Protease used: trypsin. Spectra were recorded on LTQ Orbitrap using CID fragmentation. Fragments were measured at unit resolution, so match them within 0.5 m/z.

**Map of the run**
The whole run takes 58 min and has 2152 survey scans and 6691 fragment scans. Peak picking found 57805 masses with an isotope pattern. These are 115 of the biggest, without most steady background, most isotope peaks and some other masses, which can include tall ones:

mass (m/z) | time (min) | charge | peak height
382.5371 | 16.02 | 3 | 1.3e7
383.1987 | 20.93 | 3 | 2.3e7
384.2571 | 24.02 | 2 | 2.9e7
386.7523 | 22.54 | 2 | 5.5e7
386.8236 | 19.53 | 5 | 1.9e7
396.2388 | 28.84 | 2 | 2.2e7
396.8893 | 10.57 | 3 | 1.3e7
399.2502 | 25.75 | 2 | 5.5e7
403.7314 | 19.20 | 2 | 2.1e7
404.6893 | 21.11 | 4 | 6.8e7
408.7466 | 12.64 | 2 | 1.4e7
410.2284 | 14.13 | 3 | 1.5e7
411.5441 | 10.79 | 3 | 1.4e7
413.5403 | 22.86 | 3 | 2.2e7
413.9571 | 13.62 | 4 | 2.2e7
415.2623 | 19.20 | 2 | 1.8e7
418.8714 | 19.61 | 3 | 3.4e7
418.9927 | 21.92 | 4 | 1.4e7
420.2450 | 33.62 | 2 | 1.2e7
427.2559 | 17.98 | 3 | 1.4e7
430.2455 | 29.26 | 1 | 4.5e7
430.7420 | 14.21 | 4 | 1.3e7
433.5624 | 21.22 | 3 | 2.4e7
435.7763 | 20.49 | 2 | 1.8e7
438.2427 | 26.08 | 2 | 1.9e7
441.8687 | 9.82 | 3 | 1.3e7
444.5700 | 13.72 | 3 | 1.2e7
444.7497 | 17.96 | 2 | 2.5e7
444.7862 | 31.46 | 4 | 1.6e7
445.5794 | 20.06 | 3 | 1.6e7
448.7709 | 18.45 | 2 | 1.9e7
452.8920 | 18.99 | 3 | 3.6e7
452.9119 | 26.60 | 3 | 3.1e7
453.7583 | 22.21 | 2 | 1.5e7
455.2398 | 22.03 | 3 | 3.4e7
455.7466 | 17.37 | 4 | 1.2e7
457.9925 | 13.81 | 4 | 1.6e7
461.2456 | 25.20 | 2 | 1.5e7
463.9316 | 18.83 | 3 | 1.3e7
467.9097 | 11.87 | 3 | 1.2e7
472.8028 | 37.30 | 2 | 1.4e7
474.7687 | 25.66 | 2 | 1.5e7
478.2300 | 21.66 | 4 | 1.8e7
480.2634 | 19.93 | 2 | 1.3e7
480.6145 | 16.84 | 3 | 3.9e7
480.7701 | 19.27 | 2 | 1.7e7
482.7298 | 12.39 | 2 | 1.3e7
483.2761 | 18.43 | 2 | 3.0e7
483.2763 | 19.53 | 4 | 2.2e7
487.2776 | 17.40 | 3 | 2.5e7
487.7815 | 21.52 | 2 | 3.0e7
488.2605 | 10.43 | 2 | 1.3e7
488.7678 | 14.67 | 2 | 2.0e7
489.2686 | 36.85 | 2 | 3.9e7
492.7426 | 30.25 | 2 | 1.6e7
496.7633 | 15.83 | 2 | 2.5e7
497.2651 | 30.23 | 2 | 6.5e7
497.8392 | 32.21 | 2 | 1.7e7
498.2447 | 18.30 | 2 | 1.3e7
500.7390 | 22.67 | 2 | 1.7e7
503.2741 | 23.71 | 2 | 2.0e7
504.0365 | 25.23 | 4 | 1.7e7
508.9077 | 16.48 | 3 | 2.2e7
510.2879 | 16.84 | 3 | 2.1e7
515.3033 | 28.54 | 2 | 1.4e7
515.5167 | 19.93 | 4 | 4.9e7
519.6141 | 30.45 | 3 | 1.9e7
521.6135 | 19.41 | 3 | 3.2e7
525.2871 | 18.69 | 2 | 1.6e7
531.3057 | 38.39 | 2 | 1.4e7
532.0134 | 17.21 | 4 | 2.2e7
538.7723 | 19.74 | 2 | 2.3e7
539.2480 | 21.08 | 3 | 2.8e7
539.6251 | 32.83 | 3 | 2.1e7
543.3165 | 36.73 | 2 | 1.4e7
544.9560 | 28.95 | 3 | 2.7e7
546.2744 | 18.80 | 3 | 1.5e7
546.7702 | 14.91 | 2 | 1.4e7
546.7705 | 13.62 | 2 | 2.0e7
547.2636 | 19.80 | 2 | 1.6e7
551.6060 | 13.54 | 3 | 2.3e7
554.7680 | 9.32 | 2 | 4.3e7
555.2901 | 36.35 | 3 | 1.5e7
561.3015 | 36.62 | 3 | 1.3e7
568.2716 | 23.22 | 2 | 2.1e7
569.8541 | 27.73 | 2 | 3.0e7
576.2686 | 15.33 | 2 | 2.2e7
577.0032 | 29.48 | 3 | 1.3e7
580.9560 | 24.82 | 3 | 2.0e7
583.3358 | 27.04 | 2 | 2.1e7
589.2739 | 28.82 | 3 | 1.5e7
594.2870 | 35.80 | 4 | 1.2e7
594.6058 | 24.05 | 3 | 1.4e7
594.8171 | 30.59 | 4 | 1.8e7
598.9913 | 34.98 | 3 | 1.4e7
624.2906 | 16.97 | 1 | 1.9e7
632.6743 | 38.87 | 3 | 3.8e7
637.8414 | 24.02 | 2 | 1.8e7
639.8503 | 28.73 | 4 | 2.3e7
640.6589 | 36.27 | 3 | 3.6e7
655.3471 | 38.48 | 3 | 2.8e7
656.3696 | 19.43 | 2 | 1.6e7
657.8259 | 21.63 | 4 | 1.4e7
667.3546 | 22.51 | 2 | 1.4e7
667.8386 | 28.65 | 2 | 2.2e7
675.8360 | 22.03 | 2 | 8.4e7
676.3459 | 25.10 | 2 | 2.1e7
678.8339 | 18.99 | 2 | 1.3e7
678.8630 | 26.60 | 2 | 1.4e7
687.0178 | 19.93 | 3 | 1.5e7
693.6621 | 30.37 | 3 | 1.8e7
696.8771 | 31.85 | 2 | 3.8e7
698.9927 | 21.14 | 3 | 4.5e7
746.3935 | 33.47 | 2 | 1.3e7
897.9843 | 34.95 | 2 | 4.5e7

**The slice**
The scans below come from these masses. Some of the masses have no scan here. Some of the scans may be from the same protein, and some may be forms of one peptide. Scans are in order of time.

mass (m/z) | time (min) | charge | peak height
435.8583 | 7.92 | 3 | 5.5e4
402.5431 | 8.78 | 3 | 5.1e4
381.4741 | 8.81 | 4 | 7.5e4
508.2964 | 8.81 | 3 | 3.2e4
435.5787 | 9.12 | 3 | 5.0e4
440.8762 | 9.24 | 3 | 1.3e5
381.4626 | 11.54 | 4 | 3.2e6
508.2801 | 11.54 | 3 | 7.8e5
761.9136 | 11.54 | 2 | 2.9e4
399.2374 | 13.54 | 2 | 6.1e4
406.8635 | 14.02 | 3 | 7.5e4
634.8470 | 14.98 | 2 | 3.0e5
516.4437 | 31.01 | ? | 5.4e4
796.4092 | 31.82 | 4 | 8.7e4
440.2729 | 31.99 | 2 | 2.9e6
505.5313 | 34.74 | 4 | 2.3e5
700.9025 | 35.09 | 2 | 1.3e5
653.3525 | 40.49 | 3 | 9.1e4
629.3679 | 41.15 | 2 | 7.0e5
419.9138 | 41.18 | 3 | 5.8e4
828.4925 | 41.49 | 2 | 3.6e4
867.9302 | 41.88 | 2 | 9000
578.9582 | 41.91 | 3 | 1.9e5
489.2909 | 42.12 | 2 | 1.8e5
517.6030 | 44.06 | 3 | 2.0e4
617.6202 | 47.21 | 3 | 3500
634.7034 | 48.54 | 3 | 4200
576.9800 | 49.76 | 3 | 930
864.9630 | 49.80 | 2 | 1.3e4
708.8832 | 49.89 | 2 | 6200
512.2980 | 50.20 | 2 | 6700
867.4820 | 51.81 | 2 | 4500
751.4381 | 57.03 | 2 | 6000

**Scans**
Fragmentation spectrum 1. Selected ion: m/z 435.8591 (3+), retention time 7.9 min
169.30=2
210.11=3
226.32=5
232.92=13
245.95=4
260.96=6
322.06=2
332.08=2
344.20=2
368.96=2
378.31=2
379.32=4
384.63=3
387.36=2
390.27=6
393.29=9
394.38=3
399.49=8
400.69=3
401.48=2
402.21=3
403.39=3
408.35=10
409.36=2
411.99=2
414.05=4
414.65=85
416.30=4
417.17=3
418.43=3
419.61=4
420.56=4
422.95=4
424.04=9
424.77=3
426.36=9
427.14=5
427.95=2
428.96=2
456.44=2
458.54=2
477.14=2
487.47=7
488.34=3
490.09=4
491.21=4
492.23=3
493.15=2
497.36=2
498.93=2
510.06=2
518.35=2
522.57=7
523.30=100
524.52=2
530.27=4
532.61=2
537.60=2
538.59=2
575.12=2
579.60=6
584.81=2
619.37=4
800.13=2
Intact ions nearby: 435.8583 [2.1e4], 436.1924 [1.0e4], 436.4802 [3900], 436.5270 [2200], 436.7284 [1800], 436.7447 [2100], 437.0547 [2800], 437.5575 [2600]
Explained peaks: y9²⁺ (523.30), a2 (232.92), b7²⁺ (408.35), b7-H2O²⁺ (399.49), y10²⁺ (579.60), b2 (260.96), y2 (245.95), y4 (490.09), b3 (332.08)
Matches:
1. M(ox)IAAM(ox)HEDEAR (near certain)

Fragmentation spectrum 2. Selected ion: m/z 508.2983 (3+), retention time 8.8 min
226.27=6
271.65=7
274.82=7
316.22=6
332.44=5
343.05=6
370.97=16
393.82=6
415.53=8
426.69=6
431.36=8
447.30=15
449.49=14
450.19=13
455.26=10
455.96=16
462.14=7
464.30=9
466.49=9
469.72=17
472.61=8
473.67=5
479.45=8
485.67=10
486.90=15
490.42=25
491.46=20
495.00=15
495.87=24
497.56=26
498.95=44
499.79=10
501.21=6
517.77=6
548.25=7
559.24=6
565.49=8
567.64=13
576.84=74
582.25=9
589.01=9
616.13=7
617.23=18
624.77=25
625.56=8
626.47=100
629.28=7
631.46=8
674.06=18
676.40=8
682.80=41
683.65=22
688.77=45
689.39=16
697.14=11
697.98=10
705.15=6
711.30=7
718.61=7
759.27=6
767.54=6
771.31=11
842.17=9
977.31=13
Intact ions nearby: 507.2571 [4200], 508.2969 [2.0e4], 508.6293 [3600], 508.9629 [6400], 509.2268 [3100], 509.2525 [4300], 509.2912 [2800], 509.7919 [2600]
Explained peaks: y13²⁺ (626.47), y12²⁺ (576.84), b15²⁺ (688.77), y14²⁺ (682.80), b14²⁺ (624.77), b9²⁺ (447.30), b7-NH3 (676.40), b6 (565.49), y15²⁺ (718.61), y8 (759.27)
Matches:
1. SALVGHKAEGGAGLKK (near certain)

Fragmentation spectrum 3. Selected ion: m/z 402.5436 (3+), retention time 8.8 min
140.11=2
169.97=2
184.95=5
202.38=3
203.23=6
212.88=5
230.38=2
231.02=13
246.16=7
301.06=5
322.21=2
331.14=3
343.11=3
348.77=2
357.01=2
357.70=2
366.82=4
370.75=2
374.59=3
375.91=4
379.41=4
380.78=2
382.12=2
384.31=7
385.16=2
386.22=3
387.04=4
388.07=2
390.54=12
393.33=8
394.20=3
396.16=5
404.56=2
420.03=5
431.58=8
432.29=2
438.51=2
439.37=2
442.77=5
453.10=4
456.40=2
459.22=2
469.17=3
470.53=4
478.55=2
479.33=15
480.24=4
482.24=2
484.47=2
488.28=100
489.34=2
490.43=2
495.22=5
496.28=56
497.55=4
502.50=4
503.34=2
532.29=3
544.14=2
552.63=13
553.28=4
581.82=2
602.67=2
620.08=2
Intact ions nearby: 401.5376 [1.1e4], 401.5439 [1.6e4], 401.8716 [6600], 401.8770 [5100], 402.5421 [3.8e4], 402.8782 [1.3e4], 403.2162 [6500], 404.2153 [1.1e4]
Explained peaks: y9²⁺ (488.28), y9-H2O²⁺ (479.33), b2 (231.02)
Matches:
1. ETVDVLEAAMK (very likely)

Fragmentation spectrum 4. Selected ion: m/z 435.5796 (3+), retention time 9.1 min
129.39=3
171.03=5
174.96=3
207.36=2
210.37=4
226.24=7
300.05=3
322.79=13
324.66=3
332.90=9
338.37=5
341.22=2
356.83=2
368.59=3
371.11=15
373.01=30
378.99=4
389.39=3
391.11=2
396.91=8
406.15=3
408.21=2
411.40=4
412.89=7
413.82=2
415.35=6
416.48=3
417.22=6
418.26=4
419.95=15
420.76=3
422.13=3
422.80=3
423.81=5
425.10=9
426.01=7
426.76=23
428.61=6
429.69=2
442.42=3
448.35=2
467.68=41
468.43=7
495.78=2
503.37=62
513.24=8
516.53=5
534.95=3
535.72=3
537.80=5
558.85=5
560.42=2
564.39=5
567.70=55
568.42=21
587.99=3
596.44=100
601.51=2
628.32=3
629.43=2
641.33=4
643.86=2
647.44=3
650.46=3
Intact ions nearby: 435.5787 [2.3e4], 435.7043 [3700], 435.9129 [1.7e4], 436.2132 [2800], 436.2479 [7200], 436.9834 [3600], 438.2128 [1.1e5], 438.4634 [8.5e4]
Explained peaks: y11²⁺ (596.44), y9²⁺ (503.37), y10²⁺ (567.70), y8²⁺ (467.68), y10-H2O³⁺ (373.01), b4 (371.11), y5²⁺ (332.90), b6 (513.24), b2 (171.03), b7 (641.33), b3 (300.05)
Matches:
1. LGEAAAQPHRVR (near certain)

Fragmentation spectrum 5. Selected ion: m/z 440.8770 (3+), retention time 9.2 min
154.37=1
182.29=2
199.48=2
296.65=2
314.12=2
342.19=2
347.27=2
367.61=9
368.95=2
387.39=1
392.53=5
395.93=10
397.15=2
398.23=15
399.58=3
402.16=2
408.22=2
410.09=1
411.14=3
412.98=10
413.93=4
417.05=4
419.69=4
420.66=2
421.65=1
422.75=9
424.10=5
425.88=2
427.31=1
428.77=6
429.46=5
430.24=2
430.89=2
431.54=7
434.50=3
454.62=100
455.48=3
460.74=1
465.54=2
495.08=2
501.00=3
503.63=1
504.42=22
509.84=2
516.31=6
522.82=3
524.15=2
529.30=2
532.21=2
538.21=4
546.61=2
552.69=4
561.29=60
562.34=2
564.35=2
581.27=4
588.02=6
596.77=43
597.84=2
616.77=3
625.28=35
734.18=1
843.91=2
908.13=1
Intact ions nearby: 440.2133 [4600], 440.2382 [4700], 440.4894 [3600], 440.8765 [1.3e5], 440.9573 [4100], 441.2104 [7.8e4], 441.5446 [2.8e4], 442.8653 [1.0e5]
Explained peaks: y7²⁺ (454.62), y9²⁺ (561.29), y10²⁺ (596.77), y11²⁺ (625.28), y8²⁺ (504.42), y10³⁺ (398.23), b5 (412.98), b10²⁺ (538.21), b5 isotope (413.93), y6²⁺ (411.14)
Matches:
1. AGANVSQM(ox)HYAR (near certain)

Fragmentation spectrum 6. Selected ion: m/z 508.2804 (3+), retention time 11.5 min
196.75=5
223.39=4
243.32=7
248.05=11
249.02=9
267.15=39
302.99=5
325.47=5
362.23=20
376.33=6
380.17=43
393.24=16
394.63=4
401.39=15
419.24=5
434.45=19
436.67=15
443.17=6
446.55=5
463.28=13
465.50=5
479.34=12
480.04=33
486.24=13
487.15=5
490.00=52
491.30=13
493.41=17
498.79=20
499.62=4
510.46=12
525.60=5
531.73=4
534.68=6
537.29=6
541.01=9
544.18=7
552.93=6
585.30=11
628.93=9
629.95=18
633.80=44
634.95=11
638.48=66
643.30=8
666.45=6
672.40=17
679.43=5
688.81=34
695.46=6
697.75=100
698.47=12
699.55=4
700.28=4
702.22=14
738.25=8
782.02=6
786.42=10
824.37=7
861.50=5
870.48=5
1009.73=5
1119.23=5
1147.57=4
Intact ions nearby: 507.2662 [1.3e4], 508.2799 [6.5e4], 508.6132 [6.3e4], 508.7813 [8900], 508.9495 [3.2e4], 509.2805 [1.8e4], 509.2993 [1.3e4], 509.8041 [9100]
Explained peaks: y11²⁺ (697.75), y10²⁺ (633.80), y6²⁺ (380.17), b12²⁺ (688.81), b5-NH3 (486.24), y5-NH3 (585.30), b5-NH3 isotope (487.15)
Matches:
1. AGQFVFDRARDLK (very likely)

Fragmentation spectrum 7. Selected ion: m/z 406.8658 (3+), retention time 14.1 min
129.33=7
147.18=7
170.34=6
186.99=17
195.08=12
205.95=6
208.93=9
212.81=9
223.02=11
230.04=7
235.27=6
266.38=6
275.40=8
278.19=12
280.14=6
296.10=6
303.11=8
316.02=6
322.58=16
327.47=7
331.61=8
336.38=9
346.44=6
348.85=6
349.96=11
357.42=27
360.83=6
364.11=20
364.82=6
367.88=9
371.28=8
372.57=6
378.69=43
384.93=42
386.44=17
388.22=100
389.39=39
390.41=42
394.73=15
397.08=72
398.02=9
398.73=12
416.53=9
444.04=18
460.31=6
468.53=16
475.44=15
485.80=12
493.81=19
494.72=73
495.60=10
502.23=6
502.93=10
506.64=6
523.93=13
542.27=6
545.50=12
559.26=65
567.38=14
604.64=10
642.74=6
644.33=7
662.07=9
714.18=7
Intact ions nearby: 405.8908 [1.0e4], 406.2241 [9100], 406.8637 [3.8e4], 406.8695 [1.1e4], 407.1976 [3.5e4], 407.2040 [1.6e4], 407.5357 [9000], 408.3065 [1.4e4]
Explained peaks: b7²⁺ (388.22), b9²⁺ (494.72), y5 (559.26), y8²⁺ (444.04), y7²⁺ (386.44), y9²⁺ (523.93), y5²⁺ (280.14)
Matches:
1. DGC(cam)DVLDVIGR (long shot)

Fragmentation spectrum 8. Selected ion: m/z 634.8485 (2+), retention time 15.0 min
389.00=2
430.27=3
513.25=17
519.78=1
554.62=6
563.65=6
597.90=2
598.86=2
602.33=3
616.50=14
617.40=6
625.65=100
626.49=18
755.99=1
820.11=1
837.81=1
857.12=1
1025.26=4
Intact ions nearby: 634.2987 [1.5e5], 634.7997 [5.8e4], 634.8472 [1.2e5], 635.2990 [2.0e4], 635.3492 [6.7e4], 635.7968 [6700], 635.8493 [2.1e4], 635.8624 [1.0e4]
Explained peaks: no assignments
Matches: no peptide assigned

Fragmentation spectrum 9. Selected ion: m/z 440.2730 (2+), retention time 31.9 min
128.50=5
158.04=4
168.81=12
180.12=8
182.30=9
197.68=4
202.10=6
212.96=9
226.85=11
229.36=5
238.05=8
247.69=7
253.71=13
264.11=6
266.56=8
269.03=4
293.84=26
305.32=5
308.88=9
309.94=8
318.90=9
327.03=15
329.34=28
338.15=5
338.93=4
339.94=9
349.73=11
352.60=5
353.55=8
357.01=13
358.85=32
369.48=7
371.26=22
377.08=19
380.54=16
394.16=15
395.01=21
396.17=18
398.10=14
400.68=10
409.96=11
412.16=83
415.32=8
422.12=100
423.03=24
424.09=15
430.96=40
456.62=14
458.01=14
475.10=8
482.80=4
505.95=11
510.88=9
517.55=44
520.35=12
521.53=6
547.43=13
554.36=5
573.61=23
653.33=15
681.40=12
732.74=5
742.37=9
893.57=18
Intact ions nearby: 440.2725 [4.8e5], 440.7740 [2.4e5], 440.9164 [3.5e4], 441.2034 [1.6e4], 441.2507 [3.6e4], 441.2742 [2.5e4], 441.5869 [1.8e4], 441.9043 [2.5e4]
Explained peaks: no assignments
Matches: no peptide assigned

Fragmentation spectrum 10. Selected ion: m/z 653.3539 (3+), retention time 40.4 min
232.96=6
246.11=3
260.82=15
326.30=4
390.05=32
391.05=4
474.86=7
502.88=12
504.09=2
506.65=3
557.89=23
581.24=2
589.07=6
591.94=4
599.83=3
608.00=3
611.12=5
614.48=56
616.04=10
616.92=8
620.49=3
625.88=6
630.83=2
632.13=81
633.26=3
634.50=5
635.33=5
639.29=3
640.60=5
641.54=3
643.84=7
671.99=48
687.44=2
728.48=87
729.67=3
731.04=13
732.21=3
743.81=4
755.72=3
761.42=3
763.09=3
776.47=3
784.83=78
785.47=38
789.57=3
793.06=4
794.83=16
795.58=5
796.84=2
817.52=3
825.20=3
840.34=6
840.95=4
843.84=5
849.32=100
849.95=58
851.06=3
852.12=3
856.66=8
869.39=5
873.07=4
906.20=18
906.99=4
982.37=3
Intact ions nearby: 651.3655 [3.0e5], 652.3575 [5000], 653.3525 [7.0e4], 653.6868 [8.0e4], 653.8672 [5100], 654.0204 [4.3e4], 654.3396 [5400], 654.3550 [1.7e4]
Explained peaks: y14²⁺ (849.32), y12²⁺ (728.48), y13²⁺ (784.83), y10²⁺ (614.48), y11²⁺ (671.99), b3 (390.05), y9²⁺ (557.89), b15²⁺ or y15²⁺ (906.20), b2 (260.82), b6 (731.04), b4 (502.88), b5 (616.04), b14²⁺ (856.66), a2 (232.96), b12²⁺ (743.81), b3 isotope (391.05)
Matches:
1. M(ox)LEILDIPREM(ox)LPEVK (near certain)

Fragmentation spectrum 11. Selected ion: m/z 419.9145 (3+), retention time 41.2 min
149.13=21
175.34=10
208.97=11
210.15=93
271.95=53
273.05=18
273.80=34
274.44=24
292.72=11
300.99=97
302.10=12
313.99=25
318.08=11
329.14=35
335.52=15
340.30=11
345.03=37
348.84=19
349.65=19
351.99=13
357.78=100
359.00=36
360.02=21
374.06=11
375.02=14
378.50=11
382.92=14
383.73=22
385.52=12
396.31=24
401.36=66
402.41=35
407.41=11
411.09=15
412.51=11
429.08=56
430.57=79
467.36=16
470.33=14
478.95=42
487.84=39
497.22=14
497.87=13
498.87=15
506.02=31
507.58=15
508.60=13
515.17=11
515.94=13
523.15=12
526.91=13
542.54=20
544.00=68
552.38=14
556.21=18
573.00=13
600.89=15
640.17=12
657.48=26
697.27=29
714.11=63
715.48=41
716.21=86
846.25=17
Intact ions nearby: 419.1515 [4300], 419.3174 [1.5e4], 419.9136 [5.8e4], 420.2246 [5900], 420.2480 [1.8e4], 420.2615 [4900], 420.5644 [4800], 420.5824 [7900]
Explained peaks: y7²⁺ (357.78), y3 (300.99), b7 (716.21), b5 (544.00), y7 (714.11), y4 (429.08), b9²⁺ (478.95), y6²⁺ (329.14), y10²⁺ (506.02), b11²⁺ or y11²⁺ (556.21), b10²⁺ (507.58), y4-H2O (411.09), b3 (318.08)
Matches:
1. FVALLGDLQGPK (near certain)

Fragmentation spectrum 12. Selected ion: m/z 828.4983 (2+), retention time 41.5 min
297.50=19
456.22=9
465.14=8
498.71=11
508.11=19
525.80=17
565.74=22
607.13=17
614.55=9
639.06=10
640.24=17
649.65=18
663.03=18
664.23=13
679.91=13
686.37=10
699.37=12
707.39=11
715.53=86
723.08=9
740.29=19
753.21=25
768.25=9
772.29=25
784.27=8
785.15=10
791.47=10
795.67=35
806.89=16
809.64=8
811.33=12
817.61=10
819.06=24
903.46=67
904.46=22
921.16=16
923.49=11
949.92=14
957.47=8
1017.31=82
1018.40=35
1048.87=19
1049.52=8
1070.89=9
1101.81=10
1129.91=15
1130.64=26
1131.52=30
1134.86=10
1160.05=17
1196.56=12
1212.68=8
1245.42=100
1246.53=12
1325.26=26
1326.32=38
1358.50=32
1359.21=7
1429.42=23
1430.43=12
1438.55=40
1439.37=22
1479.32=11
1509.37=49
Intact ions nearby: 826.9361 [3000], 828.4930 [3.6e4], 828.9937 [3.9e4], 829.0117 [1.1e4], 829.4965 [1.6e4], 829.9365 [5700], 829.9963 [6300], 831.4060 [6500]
Explained peaks: y11 (1245.42), y13²⁺ (715.53), y9 (1017.31), y8 (903.46), b13 (1438.55), y9 isotope (1018.40), y12 (1358.50), b7 (753.21), y13 (1429.42), y10²⁺ (565.74), b13 isotope (1439.37), y8 isotope (904.46), b5-H2O (508.11), y5 (607.13), b9 (921.16), y12²⁺ (679.91), y13 isotope (1430.43), y11 isotope (1246.53), b11 (1196.56), b6 (639.06), b10 (1049.52)
Matches:
1. IIAIDINPAKFEIAK (near certain)

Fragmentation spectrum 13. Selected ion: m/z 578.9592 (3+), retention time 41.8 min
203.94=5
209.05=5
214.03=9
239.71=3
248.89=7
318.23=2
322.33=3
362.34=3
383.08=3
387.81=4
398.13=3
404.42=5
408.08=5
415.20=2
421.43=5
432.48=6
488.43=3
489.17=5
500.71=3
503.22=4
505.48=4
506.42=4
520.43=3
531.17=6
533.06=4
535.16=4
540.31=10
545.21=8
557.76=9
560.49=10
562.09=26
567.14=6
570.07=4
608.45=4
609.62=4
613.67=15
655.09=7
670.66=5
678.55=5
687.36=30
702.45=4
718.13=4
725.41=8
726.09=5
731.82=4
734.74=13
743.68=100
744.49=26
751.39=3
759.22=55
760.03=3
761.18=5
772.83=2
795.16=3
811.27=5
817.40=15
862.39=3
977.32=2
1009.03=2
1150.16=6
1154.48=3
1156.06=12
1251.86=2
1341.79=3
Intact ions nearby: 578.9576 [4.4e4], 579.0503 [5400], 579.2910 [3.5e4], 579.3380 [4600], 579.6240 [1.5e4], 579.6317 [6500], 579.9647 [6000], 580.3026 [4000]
Explained peaks: y12²⁺ (743.68), b12²⁺ (759.22), y11²⁺ (687.36), y10²⁺ (613.67), y13²⁺ (817.40), y12-H2O²⁺ (734.74), b13²⁺ (795.16), y7 (862.39), b3 (362.34)
Matches:
1. TM(ox)LFNIHTLEWDAK (near certain)

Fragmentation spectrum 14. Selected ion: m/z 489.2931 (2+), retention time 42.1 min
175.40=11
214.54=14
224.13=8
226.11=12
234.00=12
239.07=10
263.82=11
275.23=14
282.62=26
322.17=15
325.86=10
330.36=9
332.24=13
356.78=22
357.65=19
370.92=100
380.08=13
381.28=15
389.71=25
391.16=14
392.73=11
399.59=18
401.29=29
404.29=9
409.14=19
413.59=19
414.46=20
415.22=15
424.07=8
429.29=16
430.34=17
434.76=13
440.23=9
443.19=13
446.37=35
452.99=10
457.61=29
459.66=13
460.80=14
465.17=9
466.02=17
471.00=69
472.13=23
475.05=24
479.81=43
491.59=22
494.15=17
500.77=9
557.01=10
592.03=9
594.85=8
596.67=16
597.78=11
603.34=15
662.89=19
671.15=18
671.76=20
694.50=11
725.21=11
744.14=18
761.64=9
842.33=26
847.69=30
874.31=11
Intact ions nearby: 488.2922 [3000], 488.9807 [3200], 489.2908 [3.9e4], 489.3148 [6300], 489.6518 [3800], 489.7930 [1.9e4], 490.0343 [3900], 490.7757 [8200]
Explained peaks: b4 (370.92), precursor-H2O²⁺ (479.81), b7 (744.14), b5-H2O (466.02), y4 (494.15), y8²⁺ (460.80), y2 (234.00)
Matches:
1. GLLSILM(ox)SK (near certain)

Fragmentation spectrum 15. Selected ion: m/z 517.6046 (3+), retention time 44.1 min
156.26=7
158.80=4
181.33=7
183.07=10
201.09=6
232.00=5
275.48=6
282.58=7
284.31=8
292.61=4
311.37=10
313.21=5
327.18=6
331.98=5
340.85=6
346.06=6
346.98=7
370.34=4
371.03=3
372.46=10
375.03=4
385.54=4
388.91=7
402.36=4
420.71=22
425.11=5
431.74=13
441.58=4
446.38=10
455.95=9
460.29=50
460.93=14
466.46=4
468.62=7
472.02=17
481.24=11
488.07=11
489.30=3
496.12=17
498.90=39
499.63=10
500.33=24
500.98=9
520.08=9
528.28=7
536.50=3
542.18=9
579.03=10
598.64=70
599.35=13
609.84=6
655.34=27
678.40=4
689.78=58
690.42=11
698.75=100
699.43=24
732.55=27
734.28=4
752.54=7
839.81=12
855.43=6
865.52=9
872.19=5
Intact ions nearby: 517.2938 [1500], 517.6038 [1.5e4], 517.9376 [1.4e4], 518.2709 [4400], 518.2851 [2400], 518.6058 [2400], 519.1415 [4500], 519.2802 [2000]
Explained peaks: y11²⁺ (698.75), y9²⁺ (598.64), y12³⁺ (498.90), y10²⁺ (655.34), y6²⁺ (420.71), y8²⁺ (542.18)
Matches:
1. GPSLLEDFIM(ox)REK (likely)

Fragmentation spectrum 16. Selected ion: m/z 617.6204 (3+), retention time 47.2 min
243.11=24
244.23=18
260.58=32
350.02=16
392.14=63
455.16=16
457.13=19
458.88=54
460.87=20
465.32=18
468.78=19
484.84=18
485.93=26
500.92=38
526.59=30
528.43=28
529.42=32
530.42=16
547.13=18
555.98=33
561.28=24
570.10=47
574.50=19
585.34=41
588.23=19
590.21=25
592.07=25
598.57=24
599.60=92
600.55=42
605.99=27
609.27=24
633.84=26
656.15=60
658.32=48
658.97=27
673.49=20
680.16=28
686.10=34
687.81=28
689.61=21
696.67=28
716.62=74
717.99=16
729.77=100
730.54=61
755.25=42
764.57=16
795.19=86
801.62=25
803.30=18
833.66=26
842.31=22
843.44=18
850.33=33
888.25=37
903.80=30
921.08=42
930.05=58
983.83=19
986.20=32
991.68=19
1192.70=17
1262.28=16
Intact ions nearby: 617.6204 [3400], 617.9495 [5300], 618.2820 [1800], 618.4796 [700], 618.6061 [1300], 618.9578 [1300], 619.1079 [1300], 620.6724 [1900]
Explained peaks: y3 (392.14), b9 (930.05), b4 (458.88), b5-H2O (570.10), y8 (921.08), b10²⁺ (500.92), y7 (850.33), y13²⁺ (696.67), y13-H2O²⁺ (687.81), b6 (658.97), b12²⁺ (609.27), y10²⁺ (561.28), b13²⁺ (673.49), y8²⁺ (460.87)
Matches:
1. NNMVEAAAEASEELMNK (near certain)

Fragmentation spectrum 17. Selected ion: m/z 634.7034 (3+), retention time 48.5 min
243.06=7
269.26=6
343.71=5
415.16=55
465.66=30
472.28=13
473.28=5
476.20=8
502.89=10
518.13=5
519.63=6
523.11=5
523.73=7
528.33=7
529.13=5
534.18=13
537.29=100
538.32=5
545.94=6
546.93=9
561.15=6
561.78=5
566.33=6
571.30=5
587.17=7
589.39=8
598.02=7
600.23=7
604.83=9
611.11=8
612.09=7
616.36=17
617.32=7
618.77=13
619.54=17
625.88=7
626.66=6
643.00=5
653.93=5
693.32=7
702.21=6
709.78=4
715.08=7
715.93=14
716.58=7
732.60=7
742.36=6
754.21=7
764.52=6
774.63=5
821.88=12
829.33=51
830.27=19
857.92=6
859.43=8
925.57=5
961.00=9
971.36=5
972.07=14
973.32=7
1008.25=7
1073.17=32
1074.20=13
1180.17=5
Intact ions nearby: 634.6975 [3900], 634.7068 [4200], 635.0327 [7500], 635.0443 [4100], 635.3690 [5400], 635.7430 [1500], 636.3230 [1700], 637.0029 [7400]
Explained peaks: b9²⁺ (537.29), y7²⁺ (415.16), y7 (829.33), y8²⁺ (465.66), y7 isotope (830.27), y5 (619.54), b5 (616.36), b12²⁺ (715.93), y4 (472.28), y14-NH3²⁺ or y14-H2O²⁺ (821.88), b7 (859.43), b2 (243.06), b5 isotope (617.32), b13²⁺ (764.52), y4 isotope (473.28)
Matches:
1. NKILFENLTPLFPTVR (near certain)

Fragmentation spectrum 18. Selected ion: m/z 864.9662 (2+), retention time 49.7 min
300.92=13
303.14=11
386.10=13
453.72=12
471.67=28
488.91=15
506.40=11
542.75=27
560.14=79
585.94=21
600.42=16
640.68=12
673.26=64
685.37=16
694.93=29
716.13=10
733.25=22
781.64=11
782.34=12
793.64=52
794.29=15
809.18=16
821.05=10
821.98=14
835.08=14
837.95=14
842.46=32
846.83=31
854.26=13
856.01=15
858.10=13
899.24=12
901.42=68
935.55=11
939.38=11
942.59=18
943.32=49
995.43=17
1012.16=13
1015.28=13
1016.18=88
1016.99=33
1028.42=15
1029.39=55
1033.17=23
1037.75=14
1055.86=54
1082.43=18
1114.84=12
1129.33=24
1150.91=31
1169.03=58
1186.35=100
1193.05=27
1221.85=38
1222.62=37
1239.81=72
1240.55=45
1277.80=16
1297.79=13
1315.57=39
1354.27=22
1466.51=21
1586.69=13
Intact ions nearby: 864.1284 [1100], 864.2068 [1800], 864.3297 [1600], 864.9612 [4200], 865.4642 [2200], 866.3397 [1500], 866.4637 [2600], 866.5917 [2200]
Explained peaks: y12 (1186.35), y6 (560.14), y9 (901.42), y7 (673.26), y16²⁺ (793.64), b10 (943.32), b13 (1240.55), y13 (1315.57), a8 (685.37), a11 (1028.42), precursor-H2O²⁺ (856.01), b4 (300.92), a5 (386.10), y16 (1586.69)
Matches:
1. AATGIEGLDDILAGGLSR (near certain)

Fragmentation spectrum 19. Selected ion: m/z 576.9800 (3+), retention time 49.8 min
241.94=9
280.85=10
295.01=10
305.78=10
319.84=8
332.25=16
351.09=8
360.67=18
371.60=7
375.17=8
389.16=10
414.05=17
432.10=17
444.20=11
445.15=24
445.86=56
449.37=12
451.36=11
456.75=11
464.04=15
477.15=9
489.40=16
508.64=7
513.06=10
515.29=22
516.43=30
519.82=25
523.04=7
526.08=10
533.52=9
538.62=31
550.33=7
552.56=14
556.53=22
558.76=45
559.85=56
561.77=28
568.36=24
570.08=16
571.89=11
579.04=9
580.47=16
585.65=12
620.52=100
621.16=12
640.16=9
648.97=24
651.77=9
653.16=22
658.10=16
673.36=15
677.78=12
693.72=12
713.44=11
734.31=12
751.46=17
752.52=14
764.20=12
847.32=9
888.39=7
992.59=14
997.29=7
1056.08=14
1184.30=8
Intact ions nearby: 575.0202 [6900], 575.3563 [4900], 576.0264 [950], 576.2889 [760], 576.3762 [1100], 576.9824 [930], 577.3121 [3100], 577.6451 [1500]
Explained peaks: b13²⁺ (620.52), y6 (559.85), b11-H2O²⁺ (519.82), y4 (432.10), b5 or y4-H2O (414.05), y13²⁺ (658.10), y7 (673.36), b16²⁺ or y15-H2O²⁺ (734.31), b15²⁺ (677.78), b8 (713.44), y9²⁺ (451.36), y3 (375.17), y10²⁺ (508.64)
Matches:
1. AATGIEGLDDILAGGLSR (very likely)

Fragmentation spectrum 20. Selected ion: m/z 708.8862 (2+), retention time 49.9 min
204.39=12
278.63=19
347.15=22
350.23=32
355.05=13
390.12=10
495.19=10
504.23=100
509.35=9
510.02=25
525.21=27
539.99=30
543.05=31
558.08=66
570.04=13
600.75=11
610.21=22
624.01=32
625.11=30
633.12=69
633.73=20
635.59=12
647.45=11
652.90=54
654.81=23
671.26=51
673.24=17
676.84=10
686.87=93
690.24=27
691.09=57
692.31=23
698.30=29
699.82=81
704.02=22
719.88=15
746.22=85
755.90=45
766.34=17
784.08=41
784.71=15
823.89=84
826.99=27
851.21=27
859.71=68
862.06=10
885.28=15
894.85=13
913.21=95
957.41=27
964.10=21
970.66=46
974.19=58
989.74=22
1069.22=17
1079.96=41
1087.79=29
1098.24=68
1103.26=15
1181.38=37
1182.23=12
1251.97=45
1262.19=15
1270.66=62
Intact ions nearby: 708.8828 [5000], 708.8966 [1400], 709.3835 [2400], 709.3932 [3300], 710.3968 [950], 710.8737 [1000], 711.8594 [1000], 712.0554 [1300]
Explained peaks: y5 (504.23), b8 (913.21), y7 (746.22), precursor-H2O²⁺ (699.82), y6 (633.12), b10 (1098.24), b12 (1270.66), y9 (974.19), b6 (671.26), b7 (784.08), y9-NH3 (957.41), b7-H2O (766.34), y11²⁺ (600.75)
Matches:
1. TDLLEVLEGQTAK (near certain)

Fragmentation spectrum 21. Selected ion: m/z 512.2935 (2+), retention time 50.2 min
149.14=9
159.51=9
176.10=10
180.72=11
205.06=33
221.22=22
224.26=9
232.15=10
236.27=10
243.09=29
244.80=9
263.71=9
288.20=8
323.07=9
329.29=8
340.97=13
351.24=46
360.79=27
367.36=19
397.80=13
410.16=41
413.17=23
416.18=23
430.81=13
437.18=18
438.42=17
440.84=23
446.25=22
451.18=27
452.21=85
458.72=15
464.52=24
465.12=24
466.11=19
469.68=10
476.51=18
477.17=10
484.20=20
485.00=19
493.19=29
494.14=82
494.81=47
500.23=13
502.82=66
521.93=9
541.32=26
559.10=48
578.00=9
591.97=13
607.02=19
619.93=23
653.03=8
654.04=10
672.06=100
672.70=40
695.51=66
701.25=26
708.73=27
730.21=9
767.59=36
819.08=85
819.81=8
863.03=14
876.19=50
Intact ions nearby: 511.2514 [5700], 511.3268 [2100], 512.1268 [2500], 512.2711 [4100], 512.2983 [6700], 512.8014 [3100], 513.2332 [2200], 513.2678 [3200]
Explained peaks: no assignments
Matches: no confident match

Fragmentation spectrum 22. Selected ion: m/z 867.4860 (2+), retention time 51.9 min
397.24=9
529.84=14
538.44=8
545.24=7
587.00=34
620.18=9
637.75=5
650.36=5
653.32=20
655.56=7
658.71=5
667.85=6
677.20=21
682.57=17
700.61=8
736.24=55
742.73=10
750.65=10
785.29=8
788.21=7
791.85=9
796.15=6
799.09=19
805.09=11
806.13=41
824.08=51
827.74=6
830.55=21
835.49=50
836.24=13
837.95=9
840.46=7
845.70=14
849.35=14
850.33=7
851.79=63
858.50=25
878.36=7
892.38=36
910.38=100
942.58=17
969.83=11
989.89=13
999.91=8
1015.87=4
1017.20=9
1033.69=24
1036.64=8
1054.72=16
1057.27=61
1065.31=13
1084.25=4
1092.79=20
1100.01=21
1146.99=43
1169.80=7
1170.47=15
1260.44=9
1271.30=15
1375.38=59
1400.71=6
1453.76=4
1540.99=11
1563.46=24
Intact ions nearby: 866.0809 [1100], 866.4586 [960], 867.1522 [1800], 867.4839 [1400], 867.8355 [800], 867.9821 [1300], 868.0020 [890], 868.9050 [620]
Explained peaks: y8 (910.38), y9 (1057.27), b12 (1375.38), y13²⁺ (736.24), b7 (824.08), b7-H2O (806.13), y5 (587.00), precursor-H2O²⁺ (858.50), b6 (677.20), y11 (1271.30), y10 (1170.47), b11 (1260.44), y12²⁺ (700.61), y12 (1400.71)
Matches:
1. YVAETLM(ox)PLILDLAR (near certain)

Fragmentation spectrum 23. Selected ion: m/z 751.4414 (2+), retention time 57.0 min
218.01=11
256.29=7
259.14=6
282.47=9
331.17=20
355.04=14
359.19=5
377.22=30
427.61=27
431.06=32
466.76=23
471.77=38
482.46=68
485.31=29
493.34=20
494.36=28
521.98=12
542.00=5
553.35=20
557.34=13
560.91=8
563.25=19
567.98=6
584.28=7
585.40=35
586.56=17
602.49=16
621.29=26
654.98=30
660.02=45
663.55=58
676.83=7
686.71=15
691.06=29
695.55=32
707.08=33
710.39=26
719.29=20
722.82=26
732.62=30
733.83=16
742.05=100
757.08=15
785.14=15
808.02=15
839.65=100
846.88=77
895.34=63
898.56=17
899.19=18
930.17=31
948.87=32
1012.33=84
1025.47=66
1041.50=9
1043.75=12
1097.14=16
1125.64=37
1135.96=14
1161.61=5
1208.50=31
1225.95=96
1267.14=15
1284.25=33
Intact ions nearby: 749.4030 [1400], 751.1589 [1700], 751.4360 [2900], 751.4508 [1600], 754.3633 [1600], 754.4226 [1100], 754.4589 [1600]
Explained peaks: precursor-H2O²⁺ (742.05), y9 (1012.33), y10 (1125.64), b3 (377.22), y3 (331.17), y10²⁺ (563.25), y8 (899.19), y7 (785.14), y5 (557.34), y2 (218.01), b9-NH3 (1041.50), b2-NH3 (259.14)
Matches:
1. M(ox)QTLLNDLLLLAK (near certain)

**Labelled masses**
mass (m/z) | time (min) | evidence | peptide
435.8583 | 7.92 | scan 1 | M(ox)IAAM(ox)HEDEAR
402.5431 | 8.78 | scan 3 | ETVDVLEAAMK
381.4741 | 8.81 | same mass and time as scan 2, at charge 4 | SALVGHKAEGGAGLKK
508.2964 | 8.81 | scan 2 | SALVGHKAEGGAGLKK
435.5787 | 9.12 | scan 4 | LGEAAAQPHRVR
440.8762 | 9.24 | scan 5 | AGANVSQM(ox)HYAR
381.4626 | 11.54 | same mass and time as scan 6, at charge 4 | AGQFVFDRARDLK
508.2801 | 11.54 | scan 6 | AGQFVFDRARDLK
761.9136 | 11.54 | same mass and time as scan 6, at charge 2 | AGQFVFDRARDLK
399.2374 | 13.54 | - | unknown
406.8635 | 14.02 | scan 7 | DGC(cam)DVLDVIGR (only a guess)
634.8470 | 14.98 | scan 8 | unknown
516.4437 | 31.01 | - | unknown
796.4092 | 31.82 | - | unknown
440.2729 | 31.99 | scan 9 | unknown
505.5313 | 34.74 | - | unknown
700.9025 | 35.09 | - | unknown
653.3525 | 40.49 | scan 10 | M(ox)LEILDIPREM(ox)LPEVK
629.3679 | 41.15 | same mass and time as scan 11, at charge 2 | FVALLGDLQGPK
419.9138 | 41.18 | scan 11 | FVALLGDLQGPK
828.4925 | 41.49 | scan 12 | IIAIDINPAKFEIAK
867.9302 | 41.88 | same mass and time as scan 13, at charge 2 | TM(ox)LFNIHTLEWDAK
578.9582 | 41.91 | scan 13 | TM(ox)LFNIHTLEWDAK
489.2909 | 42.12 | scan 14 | GLLSILM(ox)SK
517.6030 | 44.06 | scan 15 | GPSLLEDFIM(ox)REK (uncertain)
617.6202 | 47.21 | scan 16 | NNMVEAAAEASEELMNK
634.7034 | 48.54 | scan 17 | NKILFENLTPLFPTVR
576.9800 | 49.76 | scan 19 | AATGIEGLDDILAGGLSR
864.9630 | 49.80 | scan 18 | AATGIEGLDDILAGGLSR
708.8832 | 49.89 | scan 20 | TDLLEVLEGQTAK
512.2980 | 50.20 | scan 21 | unknown
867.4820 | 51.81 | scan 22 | YVAETLM(ox)PLILDLAR
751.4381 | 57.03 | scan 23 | M(ox)QTLLNDLLLLAK